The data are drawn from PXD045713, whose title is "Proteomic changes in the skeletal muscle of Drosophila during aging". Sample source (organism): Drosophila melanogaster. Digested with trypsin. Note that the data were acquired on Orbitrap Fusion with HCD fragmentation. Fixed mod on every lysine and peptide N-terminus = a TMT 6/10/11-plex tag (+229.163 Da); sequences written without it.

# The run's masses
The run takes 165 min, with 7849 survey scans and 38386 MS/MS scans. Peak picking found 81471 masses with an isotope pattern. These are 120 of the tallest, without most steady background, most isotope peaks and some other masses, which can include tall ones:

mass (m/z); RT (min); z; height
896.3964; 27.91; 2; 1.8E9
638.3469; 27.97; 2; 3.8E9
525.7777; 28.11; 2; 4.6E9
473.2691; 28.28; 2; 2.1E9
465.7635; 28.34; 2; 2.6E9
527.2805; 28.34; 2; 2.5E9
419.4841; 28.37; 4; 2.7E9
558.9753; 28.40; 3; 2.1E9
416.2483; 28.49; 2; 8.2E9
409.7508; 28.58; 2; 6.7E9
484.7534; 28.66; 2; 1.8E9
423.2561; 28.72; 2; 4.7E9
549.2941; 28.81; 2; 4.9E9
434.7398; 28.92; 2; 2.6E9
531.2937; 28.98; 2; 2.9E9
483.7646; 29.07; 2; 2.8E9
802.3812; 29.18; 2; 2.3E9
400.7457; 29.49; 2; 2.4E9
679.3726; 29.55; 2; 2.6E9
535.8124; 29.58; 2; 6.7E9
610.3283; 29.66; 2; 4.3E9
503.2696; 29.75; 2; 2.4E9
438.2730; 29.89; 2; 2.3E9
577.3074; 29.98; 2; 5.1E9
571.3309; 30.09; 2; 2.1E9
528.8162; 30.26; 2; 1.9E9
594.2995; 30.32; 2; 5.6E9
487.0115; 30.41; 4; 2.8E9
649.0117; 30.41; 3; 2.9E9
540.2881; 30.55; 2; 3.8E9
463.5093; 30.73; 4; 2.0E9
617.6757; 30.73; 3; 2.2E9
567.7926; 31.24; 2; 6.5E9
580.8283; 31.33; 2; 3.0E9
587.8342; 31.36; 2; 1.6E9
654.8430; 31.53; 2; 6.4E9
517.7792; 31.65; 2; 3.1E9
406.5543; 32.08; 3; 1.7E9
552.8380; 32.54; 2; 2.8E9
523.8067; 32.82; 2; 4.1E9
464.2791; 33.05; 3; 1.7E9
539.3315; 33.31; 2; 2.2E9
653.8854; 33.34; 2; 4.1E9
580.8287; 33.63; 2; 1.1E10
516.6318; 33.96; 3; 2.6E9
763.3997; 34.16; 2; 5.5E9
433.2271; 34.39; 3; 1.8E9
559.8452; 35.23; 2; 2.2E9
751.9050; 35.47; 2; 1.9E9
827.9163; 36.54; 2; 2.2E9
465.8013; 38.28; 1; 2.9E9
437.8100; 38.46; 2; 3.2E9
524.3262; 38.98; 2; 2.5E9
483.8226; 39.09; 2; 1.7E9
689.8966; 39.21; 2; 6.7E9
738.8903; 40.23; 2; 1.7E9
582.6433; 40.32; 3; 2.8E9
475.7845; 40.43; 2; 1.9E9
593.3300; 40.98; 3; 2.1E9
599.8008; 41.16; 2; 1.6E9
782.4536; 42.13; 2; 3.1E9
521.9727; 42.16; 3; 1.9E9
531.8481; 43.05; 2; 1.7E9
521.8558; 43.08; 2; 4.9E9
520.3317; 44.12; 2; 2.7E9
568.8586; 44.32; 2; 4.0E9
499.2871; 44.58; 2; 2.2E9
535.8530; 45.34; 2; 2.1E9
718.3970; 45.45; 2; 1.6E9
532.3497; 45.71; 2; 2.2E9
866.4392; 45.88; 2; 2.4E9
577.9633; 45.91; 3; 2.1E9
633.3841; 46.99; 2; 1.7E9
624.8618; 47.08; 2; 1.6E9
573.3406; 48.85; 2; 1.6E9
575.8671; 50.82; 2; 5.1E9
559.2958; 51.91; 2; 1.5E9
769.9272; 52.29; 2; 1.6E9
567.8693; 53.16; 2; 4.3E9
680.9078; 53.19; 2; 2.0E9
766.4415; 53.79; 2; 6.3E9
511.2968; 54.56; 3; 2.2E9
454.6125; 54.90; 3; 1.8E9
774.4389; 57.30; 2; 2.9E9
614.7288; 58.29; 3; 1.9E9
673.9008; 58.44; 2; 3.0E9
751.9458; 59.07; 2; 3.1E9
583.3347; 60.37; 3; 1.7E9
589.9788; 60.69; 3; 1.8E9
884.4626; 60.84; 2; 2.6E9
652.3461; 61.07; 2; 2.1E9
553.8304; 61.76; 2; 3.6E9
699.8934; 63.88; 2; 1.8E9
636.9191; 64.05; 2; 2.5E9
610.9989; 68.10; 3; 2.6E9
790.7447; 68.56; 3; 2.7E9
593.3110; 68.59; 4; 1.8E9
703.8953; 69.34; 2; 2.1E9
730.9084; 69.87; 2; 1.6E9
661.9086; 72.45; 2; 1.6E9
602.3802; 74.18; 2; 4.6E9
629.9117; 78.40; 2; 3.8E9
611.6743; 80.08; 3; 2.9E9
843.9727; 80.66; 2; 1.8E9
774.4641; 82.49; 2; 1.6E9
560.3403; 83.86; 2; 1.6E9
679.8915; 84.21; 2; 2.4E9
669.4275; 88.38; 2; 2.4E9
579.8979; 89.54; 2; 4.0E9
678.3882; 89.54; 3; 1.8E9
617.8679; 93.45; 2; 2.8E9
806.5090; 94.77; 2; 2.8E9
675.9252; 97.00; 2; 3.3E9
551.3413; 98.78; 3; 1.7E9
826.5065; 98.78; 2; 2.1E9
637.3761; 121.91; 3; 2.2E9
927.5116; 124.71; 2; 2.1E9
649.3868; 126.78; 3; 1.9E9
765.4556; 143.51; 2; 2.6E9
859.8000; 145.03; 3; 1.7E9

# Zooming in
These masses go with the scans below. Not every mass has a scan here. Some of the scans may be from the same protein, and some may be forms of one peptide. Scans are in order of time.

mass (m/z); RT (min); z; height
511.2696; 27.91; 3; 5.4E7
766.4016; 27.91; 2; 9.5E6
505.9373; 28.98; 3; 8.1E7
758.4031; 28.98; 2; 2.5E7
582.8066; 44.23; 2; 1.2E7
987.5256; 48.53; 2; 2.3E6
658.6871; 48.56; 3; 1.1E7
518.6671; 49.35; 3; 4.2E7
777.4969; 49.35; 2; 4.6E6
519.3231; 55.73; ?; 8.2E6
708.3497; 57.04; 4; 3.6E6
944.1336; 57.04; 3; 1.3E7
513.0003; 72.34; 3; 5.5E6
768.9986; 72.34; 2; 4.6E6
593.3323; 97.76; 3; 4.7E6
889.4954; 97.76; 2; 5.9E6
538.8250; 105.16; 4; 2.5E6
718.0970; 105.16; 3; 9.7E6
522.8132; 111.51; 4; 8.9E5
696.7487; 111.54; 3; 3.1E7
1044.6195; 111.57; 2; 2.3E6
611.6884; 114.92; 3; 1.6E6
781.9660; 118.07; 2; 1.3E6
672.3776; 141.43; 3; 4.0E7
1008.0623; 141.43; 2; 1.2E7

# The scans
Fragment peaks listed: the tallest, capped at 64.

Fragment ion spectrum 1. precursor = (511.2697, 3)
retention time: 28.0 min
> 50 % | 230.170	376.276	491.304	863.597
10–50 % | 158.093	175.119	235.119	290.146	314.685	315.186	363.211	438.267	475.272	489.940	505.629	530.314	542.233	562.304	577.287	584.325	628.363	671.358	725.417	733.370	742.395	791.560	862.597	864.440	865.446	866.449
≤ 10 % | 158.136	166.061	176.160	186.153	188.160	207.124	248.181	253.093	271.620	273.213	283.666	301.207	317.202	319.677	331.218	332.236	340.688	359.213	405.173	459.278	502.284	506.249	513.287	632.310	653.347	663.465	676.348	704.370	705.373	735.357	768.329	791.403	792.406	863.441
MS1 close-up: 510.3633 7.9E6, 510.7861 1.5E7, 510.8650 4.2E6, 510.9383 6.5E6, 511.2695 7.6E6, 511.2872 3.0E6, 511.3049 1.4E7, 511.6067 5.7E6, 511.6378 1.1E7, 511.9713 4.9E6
Peptide matches:
1. AHQNM(+15.99)DVDK [highly likely]
2. EM(+15.99)AASAPHDK selected as M+1 [less likely]
More than one peptide fits the precursor and some of the fragments.
Source protein: Charged multivesicular body protein 4 (shrb, Q8T0Q4)
Peak identities (top candidate): cleaved tag (230.170), a(1) (273.213), b(3)++ (283.666), b(1) (301.207), b(4)++ (340.688), y(1) (376.276), b(2) (438.267), p-CH4SO+++ (489.940), y(2) (491.304)

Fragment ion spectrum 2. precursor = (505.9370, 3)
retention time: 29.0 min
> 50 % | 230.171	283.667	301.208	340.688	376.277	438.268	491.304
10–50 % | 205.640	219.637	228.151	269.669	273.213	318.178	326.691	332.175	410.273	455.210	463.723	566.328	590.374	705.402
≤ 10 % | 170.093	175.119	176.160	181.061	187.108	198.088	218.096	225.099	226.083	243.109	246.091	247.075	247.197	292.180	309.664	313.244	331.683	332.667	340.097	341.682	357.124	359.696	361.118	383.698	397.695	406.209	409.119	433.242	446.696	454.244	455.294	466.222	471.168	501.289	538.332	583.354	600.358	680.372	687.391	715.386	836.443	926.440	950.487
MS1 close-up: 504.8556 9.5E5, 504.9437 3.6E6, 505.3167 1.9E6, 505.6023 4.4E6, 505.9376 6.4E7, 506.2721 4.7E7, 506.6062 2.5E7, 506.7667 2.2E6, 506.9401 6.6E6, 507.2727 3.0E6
Relative to scan 1, the neutral mass is about 16.00 Da lighter. Recurring here: scan 1's b(1), b(2), b(3)++, b(4)++, y(1) and y(2).
Peptide matches:
1. AHQNMDVDK [almost certain]
Source protein: Charged multivesicular body protein 4 (shrb, Q8T0Q4)
Peak identities: internal NM-CO (218.096), b(2)++ (219.637), cleaved tag (230.171), internal QN (243.109), internal NM (246.091), internal MD (247.075), a(1) (273.213), b(3)++ (283.667), b(1) (301.208), b(4)-H2O++ (331.683), b(4)-NH3++ (332.175), b(4)++ (340.688), internal NMD (361.118), y(1) (376.277), b(5)-NH3++ (397.695), b(5)++ (406.209), a(2) (410.273), b(2) (438.268), b(6)-NH3++ (455.210), b(6)++ (463.723), y(2) (491.304), a(3) (538.332), b(3) (566.328), y(3) (590.374), b(4) (680.372), y(4)-H2O (687.391), y(4) (705.402), y(5) (836.443), b(6) (926.440), y(6) (950.487)

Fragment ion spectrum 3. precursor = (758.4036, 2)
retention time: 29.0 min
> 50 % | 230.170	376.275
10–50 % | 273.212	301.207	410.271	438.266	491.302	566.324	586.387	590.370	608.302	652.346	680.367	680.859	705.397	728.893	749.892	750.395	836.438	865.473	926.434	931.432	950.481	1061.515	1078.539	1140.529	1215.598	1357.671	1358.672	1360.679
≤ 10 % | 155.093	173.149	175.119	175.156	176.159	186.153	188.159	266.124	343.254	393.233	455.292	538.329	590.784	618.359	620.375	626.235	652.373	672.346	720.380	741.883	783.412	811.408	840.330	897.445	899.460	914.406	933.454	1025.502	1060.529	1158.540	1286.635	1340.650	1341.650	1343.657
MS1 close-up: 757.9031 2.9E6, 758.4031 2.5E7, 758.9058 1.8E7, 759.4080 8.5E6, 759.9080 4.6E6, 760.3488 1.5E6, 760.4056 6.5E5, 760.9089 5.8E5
The same neutral mass as scan 2, in a different charge state and at about the same time. The peaks in common include scan 2's b(4), b(6), y(1), y(2), y(3), y(4), y(5) and y(6).
Peptide matches:
1. AHQNMDVDK [almost certain]
Source protein: Charged multivesicular body protein 4 (shrb, Q8T0Q4)
Peak identities: cleaved tag (230.170), internal HQ (266.124), a(1) (273.212), b(1) (301.207), y(1) (376.275), a(2) (410.271), b(2) (438.266), y(2) (491.302), a(3) (538.329), b(3) (566.324), y(3) (590.370), y(8)++ (608.302), a(4) (652.373), b(4) (680.367), y(4) (705.397), p-NH3++ (749.892), a(5) (783.412), b(5) (811.408), y(5) (836.438), b(6) (926.434), y(6)-NH3 (933.454), y(6) (950.481), b(7) (1025.502), y(7)-H2O (1060.529), y(7)-NH3 (1061.515), y(7) (1078.539), b(8) (1140.529), y(8) (1215.598)

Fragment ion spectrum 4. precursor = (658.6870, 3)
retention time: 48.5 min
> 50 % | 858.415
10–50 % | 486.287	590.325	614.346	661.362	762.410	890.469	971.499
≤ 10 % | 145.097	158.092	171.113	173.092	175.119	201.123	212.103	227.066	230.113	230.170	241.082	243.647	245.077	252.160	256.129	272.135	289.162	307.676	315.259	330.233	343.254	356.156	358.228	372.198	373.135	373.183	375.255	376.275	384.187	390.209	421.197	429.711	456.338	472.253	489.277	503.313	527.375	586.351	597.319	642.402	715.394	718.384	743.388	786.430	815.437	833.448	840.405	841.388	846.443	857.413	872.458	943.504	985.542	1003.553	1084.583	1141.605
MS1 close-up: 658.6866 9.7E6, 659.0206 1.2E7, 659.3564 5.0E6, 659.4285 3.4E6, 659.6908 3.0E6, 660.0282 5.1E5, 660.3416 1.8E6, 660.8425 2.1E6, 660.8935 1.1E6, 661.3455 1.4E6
Peptide matches:
1. QQQEDIIGATATVTNR [almost certain]
Source protein: RE24176p (Dmel\CG2201, Q8IMF4)
Peak identities: internal AT-CO (145.097), y(1)-NH3 (158.092), internal IG (171.113), internal AT (173.092), y(1) (175.119), internal TV (201.123), internal GAT-H2O (212.103), internal ED-H2O (227.066), internal GAT (230.113), cleaved tag (230.170), internal ED (245.077), y(2)-NH3 (272.135), y(2) (289.162), a(1) (330.233), b(1) (358.228), y(3)-H2O (372.198), internal QED (373.135), y(3)-NH3 (373.183), y(3) (390.209), y(4)-NH3 (472.253), b(2) (486.287), y(4) (489.277), a(3) (586.351), y(5) (590.325), b(3)-NH3 (597.319), b(3) (614.346), y(6) (661.362), a(4) (715.394), b(4) (743.388), y(7) (762.410), y(8)-H2O (815.437), y(8) (833.448), b(5)-H2O (840.405), b(5)-NH3 (841.388), b(5) (858.415), y(9)-H2O (872.458), y(9) (890.469), a(6) (943.504), b(6) (971.499), y(10)-H2O (985.542), y(10) (1003.553), b(7) (1084.583), b(8) (1141.605)

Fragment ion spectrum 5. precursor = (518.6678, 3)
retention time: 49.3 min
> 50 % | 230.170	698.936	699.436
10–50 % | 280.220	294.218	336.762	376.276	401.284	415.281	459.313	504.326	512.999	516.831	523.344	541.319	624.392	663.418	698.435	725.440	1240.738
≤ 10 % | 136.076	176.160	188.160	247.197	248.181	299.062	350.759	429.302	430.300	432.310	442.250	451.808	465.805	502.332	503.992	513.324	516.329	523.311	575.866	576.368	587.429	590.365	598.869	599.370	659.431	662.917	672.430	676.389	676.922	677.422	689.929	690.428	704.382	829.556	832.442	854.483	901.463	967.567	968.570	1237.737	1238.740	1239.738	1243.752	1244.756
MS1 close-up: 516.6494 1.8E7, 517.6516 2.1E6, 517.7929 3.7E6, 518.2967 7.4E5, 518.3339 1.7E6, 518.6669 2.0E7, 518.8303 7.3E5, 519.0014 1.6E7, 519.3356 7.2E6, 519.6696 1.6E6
Peptide matches:
1. KLETTFK [almost certain]
Source protein: Neurochondrin homolog (Neurochondrin, Q9VI25)
Peak identities: cleaved tag (230.170), b(1)++ (294.218), b(2)++ (350.759), y(1) (376.276), b(3)++ (415.281), b(4)++ (465.805), b(5)++ (516.329), y(2) (523.344), b(1) (587.429), y(3) (624.392), y(4) (725.440), b(3) (829.556), y(5) (854.483), y(6) (967.567), y(6) 13C (968.570)

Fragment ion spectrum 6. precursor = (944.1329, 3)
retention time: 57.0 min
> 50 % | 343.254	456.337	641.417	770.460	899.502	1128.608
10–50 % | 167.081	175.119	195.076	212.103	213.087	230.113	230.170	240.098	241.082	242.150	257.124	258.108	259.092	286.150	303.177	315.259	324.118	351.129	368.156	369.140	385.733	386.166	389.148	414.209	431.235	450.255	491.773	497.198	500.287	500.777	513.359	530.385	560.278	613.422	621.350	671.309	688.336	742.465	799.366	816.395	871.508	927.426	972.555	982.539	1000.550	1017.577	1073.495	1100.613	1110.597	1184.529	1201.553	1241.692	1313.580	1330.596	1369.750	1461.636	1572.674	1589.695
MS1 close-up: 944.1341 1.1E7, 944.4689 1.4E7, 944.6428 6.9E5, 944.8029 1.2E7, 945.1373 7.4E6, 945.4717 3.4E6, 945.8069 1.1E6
Peptide matches:
1. LIGQEETQLQMEQEQQQEQQR [almost certain]
Source protein: SD06626p (Chro, Q8T9D1)
Peak identities: y(1) (175.119), internal TQ-H2O (212.103), internal TQ (230.113), cleaved tag (230.170), internal QE-H2O (240.098), internal EE-H2O (241.082), internal QL (242.150), internal QQ (257.124), internal QE (258.108), internal EE (259.092), y(2)-NH3 (286.150), y(2) (303.177), a(1) (315.259), b(1) (343.254), internal QEQ-H2O (368.156), internal QEQ (386.166), internal QME (389.148), y(3)-NH3 (414.209), y(3) (431.235), b(2) (456.337), b(3) (513.359), y(4) (560.278), a(4) (613.422), b(4) (641.417), y(5)-NH3 (671.309), y(5) (688.336), a(5) (742.465), b(5) (770.460), y(6)-NH3 (799.366), y(6) (816.395), a(6) (871.508), b(6) (899.502), y(7)-NH3 (927.426), a(7) (972.555), b(7)-H2O (982.539), b(7) (1000.550), y(8) (1073.495), a(8) (1100.613), b(8)-H2O (1110.597), b(8) (1128.608), y(9)-NH3 (1184.529), y(9) (1201.553), b(9) (1241.692), y(10)-NH3 (1313.580), y(10) (1330.596), b(10) (1369.750), y(11) (1461.636), y(12)-NH3 (1572.674), y(12) (1589.695)

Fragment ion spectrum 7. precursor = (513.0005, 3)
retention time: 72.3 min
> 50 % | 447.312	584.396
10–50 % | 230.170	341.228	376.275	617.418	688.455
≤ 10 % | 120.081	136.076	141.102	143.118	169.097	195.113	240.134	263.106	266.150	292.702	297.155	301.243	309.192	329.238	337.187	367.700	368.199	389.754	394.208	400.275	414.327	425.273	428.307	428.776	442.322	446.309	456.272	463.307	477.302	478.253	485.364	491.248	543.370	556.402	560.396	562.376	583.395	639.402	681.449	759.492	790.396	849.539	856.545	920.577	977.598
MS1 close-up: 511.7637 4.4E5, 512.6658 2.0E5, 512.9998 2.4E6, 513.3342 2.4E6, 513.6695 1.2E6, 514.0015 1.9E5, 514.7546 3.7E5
Peptide matches:
1. VIAAPPAAGIAK [almost certain]
Source protein: SD06626p (Chro, Q8T9D1)
Peak identities: internal AP-CO (141.102), internal AP (169.097), internal PP (195.113), cleaved tag (230.170), internal AAP (240.134), internal APP (266.150), internal PAAG (297.155), a(1) (301.243), b(1) (329.238), internal AAPP (337.187), y(1) (376.275), internal PPAAG (394.208), a(2) (414.327), y(7)++ (428.776), b(2) (442.322), y(2) (447.312), y(8)++ (477.302), a(3) (485.364), y(3)-NH3 (543.370), a(4) (556.402), y(3) (560.396), b(4) (584.396), y(4) (617.418), b(5) (681.449), y(5) (688.455), y(6) (759.492), b(7) (849.539), y(7) (856.545), b(8) (920.577), b(9) (977.598)

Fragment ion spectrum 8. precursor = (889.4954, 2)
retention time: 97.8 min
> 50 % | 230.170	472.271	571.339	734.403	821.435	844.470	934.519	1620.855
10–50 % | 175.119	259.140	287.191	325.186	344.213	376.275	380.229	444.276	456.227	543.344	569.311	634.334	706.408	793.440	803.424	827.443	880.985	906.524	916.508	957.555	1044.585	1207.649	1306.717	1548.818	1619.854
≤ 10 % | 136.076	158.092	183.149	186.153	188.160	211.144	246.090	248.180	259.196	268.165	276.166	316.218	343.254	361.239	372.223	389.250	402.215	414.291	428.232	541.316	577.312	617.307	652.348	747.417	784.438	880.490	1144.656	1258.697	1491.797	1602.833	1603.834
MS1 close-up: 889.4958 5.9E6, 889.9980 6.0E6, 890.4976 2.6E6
Peptide matches:
1. GGQVYSIPLGGMLTR [almost certain]
Source protein: Proteasome subunit beta (Prosbeta1, Q95SA6)
Peak identities: imm Y (136.076), y(1)-NH3 (158.092), y(1) (175.119), internal IP-CO (183.149), internal IP (211.144), cleaved tag (230.170), internal GGM (246.090), y(2)-NH3 (259.140), a(1) (259.196), internal PLG (268.165), y(2) (276.166), b(1) (287.191), a(2) (316.218), internal PLGG (325.186), b(2) (344.213), y(3)-NH3 (372.223), y(3) (389.250), a(3) (444.276), internal PLGGM (456.227), b(3) (472.271), a(4) (543.344), internal PLGGML (569.311), b(4) (571.339), y(5) (577.312), y(6)-NH3 (617.307), y(6) (634.334), a(5) (706.408), b(5) (734.403), y(7) (747.417), a(6) (793.440), b(6)-H2O (803.424), b(6) (821.435), y(8)-NH3 (827.443), y(8) (844.470), p-H2O++ (880.490), p-NH3++ (880.985), a(7) (906.524), b(7)-H2O (916.508), b(7) (934.519), y(9) (957.555), y(10) (1044.585), b(9) (1144.656), y(11) (1207.649), b(11) (1258.697), y(12) (1306.717), y(14) (1491.797)

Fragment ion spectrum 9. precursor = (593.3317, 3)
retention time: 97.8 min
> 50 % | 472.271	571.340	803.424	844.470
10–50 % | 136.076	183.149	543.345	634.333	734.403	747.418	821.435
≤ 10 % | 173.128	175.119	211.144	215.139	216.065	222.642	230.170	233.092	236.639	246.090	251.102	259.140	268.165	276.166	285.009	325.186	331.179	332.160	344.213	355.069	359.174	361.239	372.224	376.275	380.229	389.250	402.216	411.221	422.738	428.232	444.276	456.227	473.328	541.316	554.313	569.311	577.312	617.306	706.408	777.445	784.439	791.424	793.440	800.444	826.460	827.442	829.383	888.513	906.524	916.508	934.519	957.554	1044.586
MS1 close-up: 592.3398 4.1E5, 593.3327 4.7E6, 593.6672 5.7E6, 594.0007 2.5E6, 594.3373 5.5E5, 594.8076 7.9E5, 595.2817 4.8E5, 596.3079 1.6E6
The same neutral mass as scan 8, in a different charge state and at about the same time. Recurring here: scan 8's y(2), y(3), y(5), y(6), y(7), y(8), y(9) and y(10).
Peptide matches:
1. GGQVYSIPLGGMLTR [almost certain]
Source protein: Proteasome subunit beta (Prosbeta1, Q95SA6)
Peak identities: imm Y (136.076), y(1) (175.119), internal IP-CO (183.149), internal IP (211.144), internal LT (215.139), cleaved tag (230.170), internal YS-H2O (233.092), internal GGM (246.090), internal YS (251.102), y(2)-NH3 (259.140), internal PLG (268.165), y(2) (276.166), internal PLGG (325.186), b(2) (344.213), internal LGGM (359.174), y(3)-NH3 (372.224), y(3) (389.250), y(8)++ (422.738), a(3) (444.276), internal PLGGM (456.227), b(3) (472.271), a(4) (543.345), b(4)-NH3 (554.313), internal PLGGML (569.311), b(4) (571.340), y(5) (577.312), y(6)-NH3 (617.306), y(6) (634.333), a(5) (706.408), b(5) (734.403), y(7) (747.418), a(6) (793.440), b(6)-H2O (803.424), b(6) (821.435), y(8)-H2O (826.460), y(8)-NH3 (827.442), y(8) (844.470), a(7) (906.524), b(7)-H2O (916.508), b(7) (934.519), y(9) (957.554), y(10) (1044.586)

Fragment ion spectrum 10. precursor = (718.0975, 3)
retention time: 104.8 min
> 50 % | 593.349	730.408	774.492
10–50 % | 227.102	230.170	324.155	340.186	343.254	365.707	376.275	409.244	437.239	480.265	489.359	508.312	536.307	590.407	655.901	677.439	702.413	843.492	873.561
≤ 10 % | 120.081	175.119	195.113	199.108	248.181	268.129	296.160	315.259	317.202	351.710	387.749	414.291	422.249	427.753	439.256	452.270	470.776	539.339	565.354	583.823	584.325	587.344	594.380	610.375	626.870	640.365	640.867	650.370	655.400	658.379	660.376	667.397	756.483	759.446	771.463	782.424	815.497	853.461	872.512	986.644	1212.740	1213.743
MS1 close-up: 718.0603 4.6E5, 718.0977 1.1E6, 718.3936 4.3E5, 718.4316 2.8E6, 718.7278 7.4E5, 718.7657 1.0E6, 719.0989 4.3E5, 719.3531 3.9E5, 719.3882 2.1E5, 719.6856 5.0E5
Peptide matches:
1. SYLHLPPEIVPSTLK [almost certain]
Source protein: Small ribosomal subunit protein eS10B (RpS10b, Q9VWG3)
Peak identities: internal PP (195.113), internal PE-CO (199.108), internal PE (227.102), cleaved tag (230.170), b(1) (317.202), internal PPE (324.155), internal PEI (340.186), b(4)++ (365.707), y(1) (376.275), y(5)++ (387.749), b(5)++ (422.249), internal LPPE (437.239), internal PEIV (439.256), a(2) (452.270), b(6)++ (470.776), b(2) (480.265), y(2) (489.359), internal PPEIV (536.307), a(3) (565.354), b(8)++ (583.823), b(8)++ 13C (584.325), y(3) (590.407), b(3) (593.349), b(9)++ (640.365), b(9)++ 13C (640.867), y(10)++ (655.400), y(10)++ 13C (655.901), y(4) (677.439), a(4) (702.413), b(4) (730.408), y(5)-H2O (756.483), y(12)-H2O++ (771.463), y(5) (774.492), a(5) (815.497), b(5) (843.492), y(6) (873.561), y(7) (986.644), y(9) (1212.740), y(9) 13C (1213.743)
Likely interfering peptide: LPM(+15.99)ALTAENLADQYK [z=3] - y(2) (539.339), b(3) (587.344), b(4) (658.379), y(3) (667.397), y(4) (782.424), y(5) (853.461), b(6) (872.512)

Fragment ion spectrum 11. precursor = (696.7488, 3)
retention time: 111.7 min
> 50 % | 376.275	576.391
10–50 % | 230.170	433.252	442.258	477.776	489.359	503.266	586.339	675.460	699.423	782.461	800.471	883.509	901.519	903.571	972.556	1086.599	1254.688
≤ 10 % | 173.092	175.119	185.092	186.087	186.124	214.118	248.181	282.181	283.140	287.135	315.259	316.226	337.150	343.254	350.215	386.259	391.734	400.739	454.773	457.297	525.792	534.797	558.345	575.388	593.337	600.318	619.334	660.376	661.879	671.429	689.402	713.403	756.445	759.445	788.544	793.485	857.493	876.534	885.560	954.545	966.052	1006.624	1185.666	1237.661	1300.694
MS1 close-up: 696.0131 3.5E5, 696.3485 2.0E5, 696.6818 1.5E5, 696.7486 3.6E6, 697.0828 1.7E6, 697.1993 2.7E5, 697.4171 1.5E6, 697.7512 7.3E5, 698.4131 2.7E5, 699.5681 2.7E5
Peptide matches:
1. ASDPIQQLFLDKVR [highly likely]
Source protein: ATP synthase-coupling factor 6, mitochondrial (ATPsynCF6, Q24407)
Peak identities: y(1) (175.119), cleaved tag (230.170), y(3)++ (316.226), b(3) (503.266), b(4) (600.318), b(5) (713.403), y(11)++ (793.485), y(6) (1006.624)

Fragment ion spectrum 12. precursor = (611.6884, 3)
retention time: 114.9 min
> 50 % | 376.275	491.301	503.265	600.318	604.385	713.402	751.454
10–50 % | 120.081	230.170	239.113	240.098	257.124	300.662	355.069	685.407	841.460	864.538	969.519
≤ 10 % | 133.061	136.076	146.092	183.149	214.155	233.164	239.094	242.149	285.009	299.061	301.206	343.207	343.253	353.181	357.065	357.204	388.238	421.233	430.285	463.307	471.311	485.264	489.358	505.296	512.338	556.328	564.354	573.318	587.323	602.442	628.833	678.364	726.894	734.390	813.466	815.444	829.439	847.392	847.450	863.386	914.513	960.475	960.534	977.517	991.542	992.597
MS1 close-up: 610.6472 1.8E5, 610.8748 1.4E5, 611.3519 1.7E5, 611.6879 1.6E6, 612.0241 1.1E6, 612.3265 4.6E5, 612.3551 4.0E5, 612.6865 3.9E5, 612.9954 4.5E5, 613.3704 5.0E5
Relative to scan 11, this peptide measures about 255.18 Da lighter. Recurring here: scan 11's b(3), b(4) and b(5). Moved by the same mass: scan 11's y(6) to 751.454 (y(4) here).
Peptide matches:
1. ASDPIQQLFLDK [almost certain]
Source protein: ATP synthase-coupling factor 6, mitochondrial (ATPsynCF6, Q24407)
Peak identities: imm F (120.081), internal IQ-CO (214.155), cleaved tag (230.170), internal IQ (242.149), internal QQ (257.124), b(1) (301.206), y(1) (376.275), b(2) (388.238), y(2) (491.301), b(3) (503.265), b(4) (600.318), y(3) (604.385), a(5) (685.407), b(5) (713.402), y(4) (751.454), a(6) (813.466), b(6) (841.460), y(5) (864.538), b(7) (969.519), y(6) (992.597)

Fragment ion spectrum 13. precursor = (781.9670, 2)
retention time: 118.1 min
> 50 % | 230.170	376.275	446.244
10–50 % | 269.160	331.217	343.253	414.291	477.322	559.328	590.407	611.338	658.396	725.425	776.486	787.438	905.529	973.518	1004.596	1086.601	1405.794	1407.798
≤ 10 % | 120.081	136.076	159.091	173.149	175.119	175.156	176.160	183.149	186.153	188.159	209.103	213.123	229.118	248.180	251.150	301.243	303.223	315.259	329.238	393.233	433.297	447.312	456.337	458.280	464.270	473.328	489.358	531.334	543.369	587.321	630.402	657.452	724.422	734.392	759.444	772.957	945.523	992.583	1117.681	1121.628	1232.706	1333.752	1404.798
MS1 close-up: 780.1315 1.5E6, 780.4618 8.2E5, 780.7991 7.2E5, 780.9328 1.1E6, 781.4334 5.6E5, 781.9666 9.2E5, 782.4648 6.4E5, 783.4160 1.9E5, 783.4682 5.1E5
Peptide matches:
1. TDIVEWLTK [almost certain]
Source protein: Protein still life, isoforms C/SIF type 2 (sif, P91620)
Peak identities: imm W (159.091), internal DI (229.118), cleaved tag (230.170), a(1) (303.223), b(1) (331.217), y(1) (376.275), b(2) (446.244), y(2) (477.322), a(3) (531.334), b(3) (559.328), y(3) (590.407), a(4) (630.402), b(4) (658.396), a(5) (759.444), p-H2O++ (772.957), y(4) (776.486), b(5) (787.438), y(5) (905.529), a(6) (945.523), b(6) (973.518), y(6) (1004.596), b(7) (1086.601), y(7) (1117.681), y(8) (1232.706)

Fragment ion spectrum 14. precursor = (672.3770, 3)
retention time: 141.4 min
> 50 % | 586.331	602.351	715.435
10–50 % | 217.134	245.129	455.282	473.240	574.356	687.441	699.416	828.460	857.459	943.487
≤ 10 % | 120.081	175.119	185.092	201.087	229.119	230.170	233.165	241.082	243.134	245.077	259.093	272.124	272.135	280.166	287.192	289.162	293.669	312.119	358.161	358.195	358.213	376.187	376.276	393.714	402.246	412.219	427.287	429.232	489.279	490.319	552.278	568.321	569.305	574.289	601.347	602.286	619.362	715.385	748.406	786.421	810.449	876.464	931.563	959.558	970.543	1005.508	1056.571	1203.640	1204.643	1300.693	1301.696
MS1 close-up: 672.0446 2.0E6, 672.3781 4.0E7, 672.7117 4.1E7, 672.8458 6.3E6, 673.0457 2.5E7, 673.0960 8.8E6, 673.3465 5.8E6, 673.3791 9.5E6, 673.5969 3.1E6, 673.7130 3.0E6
Peptide matches:
1. GPAFIPFIDELPSLNR [almost certain]
Source protein: Elongation factor 1 alpha-like factor (eRF3, P91944)
Peak identities: imm F (120.081), y(1) (175.119), internal PS (185.092), internal PF-CO (217.134), internal ID (229.119), cleaved tag (230.170), internal EL (243.134), internal DE (245.077), internal PF (245.129), y(2)-NH3 (272.135), b(1) (287.192), y(2) (289.162), y(5)++ (293.669), internal IDE (358.161), internal FIP (358.213), internal FID (376.187), y(3) (402.246), internal PSLN (412.219), a(3) (427.287), b(3) (455.282), internal PFID (473.240), y(4) (489.279), y(5)-H2O (568.321), y(5)-NH3 (569.305), a(4) (574.356), y(5) (586.331), internal PFIDE (602.286), b(4) (602.351), a(5) (687.441), y(6) (699.416), b(5) (715.435), y(7)-H2O (810.449), y(7) (828.460), a(7) (931.563), y(8) (943.487), b(7) (959.558), y(9) (1056.571), y(10) (1203.640), y(10) 13C (1204.643), y(11) (1300.693), y(11) 13C (1301.696)

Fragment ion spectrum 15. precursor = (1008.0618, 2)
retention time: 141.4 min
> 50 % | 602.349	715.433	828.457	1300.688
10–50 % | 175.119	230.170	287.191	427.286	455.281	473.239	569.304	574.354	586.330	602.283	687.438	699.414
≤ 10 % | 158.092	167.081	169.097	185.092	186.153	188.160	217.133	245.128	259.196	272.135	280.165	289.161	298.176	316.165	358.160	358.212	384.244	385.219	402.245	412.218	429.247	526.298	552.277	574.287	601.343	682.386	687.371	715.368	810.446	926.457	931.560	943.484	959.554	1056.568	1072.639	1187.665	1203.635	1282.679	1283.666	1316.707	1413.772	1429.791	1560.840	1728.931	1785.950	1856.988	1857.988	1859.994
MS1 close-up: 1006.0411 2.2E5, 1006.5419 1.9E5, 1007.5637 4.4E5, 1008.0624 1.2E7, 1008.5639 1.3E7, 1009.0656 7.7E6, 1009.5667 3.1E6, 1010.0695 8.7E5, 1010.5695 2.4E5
Same neutral mass as scan 14, in a different charge state and at about the same time. Recurring here: that scan's y(3), y(5), y(6), y(7), y(8), y(9), y(10) and y(11).
Peptide matches:
1. GPAFIPFIDELPSLNR [almost certain]
Source protein: Elongation factor 1 alpha-like factor (eRF3, P91944)
Peak identities: y(1)-NH3 (158.092), internal PS-H2O (167.081), internal PA (169.097), y(1) (175.119), internal PS (185.092), internal PF-CO (217.133), cleaved tag (230.170), internal PF (245.128), a(1) (259.196), y(2)-NH3 (272.135), internal LPS-H2O (280.165), b(1) (287.191), y(2) (289.161), internal LPS (298.176), internal PAF (316.165), internal IDE (358.160), internal FIP (358.212), b(2) (384.244), y(3)-NH3 (385.219), y(3) (402.245), internal PSLN (412.218), a(3) (427.286), internal PAFI (429.247), b(3) (455.281), internal PFID (473.239), internal PAFIP (526.298), y(5)-NH3 (569.304), a(4) (574.354), y(5) (586.330), internal PFIDE (602.283), b(4) (602.349), y(6)-NH3 (682.386), a(5) (687.438), y(6) (699.414), internal PFIDEL (715.368), b(5) (715.433), y(7)-H2O (810.446), y(7) (828.457), y(8)-NH3 (926.457), a(7) (931.560), y(8) (943.484), b(7) (959.554), y(9) (1056.568), b(8) (1072.639), b(9) (1187.665), y(10) (1203.635), y(11)-H2O (1282.679), y(11)-NH3 (1283.666), y(11) (1300.688), b(10) (1316.707), y(12) (1413.772), b(11) (1429.791), y(13) (1560.840), y(15) (1728.931)

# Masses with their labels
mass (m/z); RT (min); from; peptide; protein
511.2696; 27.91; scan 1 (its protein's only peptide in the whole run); AHQNM(+15.99)DVDK; shrb (rests on one peptide)
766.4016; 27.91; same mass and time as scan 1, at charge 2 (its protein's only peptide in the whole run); AHQNM(+15.99)DVDK; shrb (rests on one peptide)
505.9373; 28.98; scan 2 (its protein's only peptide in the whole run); AHQNMDVDK; shrb (rests on one peptide)
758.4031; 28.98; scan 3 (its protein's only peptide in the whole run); AHQNMDVDK; shrb (rests on one peptide)
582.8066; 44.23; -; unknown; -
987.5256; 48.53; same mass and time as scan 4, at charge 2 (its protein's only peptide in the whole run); QQQEDIIGATATVTNR; RE24176p (Q8IMF4) (rests on one peptide)
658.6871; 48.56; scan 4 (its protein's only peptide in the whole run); QQQEDIIGATATVTNR; RE24176p (Q8IMF4) (rests on one peptide)
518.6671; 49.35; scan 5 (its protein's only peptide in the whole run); KLETTFK; Neurochondrin (rests on one peptide)
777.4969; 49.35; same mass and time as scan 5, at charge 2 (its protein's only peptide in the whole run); KLETTFK; Neurochondrin (rests on one peptide)
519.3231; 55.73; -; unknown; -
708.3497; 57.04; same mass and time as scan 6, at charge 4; LIGQEETQLQMEQEQQQEQQR; Chro
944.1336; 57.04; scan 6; LIGQEETQLQMEQEQQQEQQR; Chro
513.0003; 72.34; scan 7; VIAAPPAAGIAK; Chro
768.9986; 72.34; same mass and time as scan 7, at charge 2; VIAAPPAAGIAK; Chro
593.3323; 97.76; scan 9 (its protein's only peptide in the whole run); GGQVYSIPLGGMLTR; Prosbeta1 (rests on one peptide)
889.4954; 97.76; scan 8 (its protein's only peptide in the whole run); GGQVYSIPLGGMLTR; Prosbeta1 (rests on one peptide)
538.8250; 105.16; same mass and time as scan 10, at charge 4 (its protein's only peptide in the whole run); SYLHLPPEIVPSTLK; RpS10b (rests on one peptide)
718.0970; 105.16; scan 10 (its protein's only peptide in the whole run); SYLHLPPEIVPSTLK; RpS10b (rests on one peptide)
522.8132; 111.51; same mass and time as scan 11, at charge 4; ASDPIQQLFLDKVR; ATPsynCF6
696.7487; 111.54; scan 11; ASDPIQQLFLDKVR; ATPsynCF6
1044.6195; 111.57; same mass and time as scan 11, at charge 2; ASDPIQQLFLDKVR; ATPsynCF6
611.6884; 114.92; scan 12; ASDPIQQLFLDK; ATPsynCF6
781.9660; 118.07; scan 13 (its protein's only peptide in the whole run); TDIVEWLTK; sif (rests on one peptide)
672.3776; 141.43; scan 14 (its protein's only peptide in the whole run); GPAFIPFIDELPSLNR; eRF3 (rests on one peptide)
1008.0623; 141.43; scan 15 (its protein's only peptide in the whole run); GPAFIPFIDELPSLNR; eRF3 (rests on one peptide)

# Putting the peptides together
- Scans 6 and 7: 2 peptides of SD06626p (Chro, Q8T9D1). These scans cover residues 517-528 and 710-730 of its 926 residues.
- Scans 11 and 12: 2 peptides of ATP synthase-coupling factor 6, mitochondrial (ATPsynCF6, Q24407). These scans cover residues 31-44 of its 106 residues.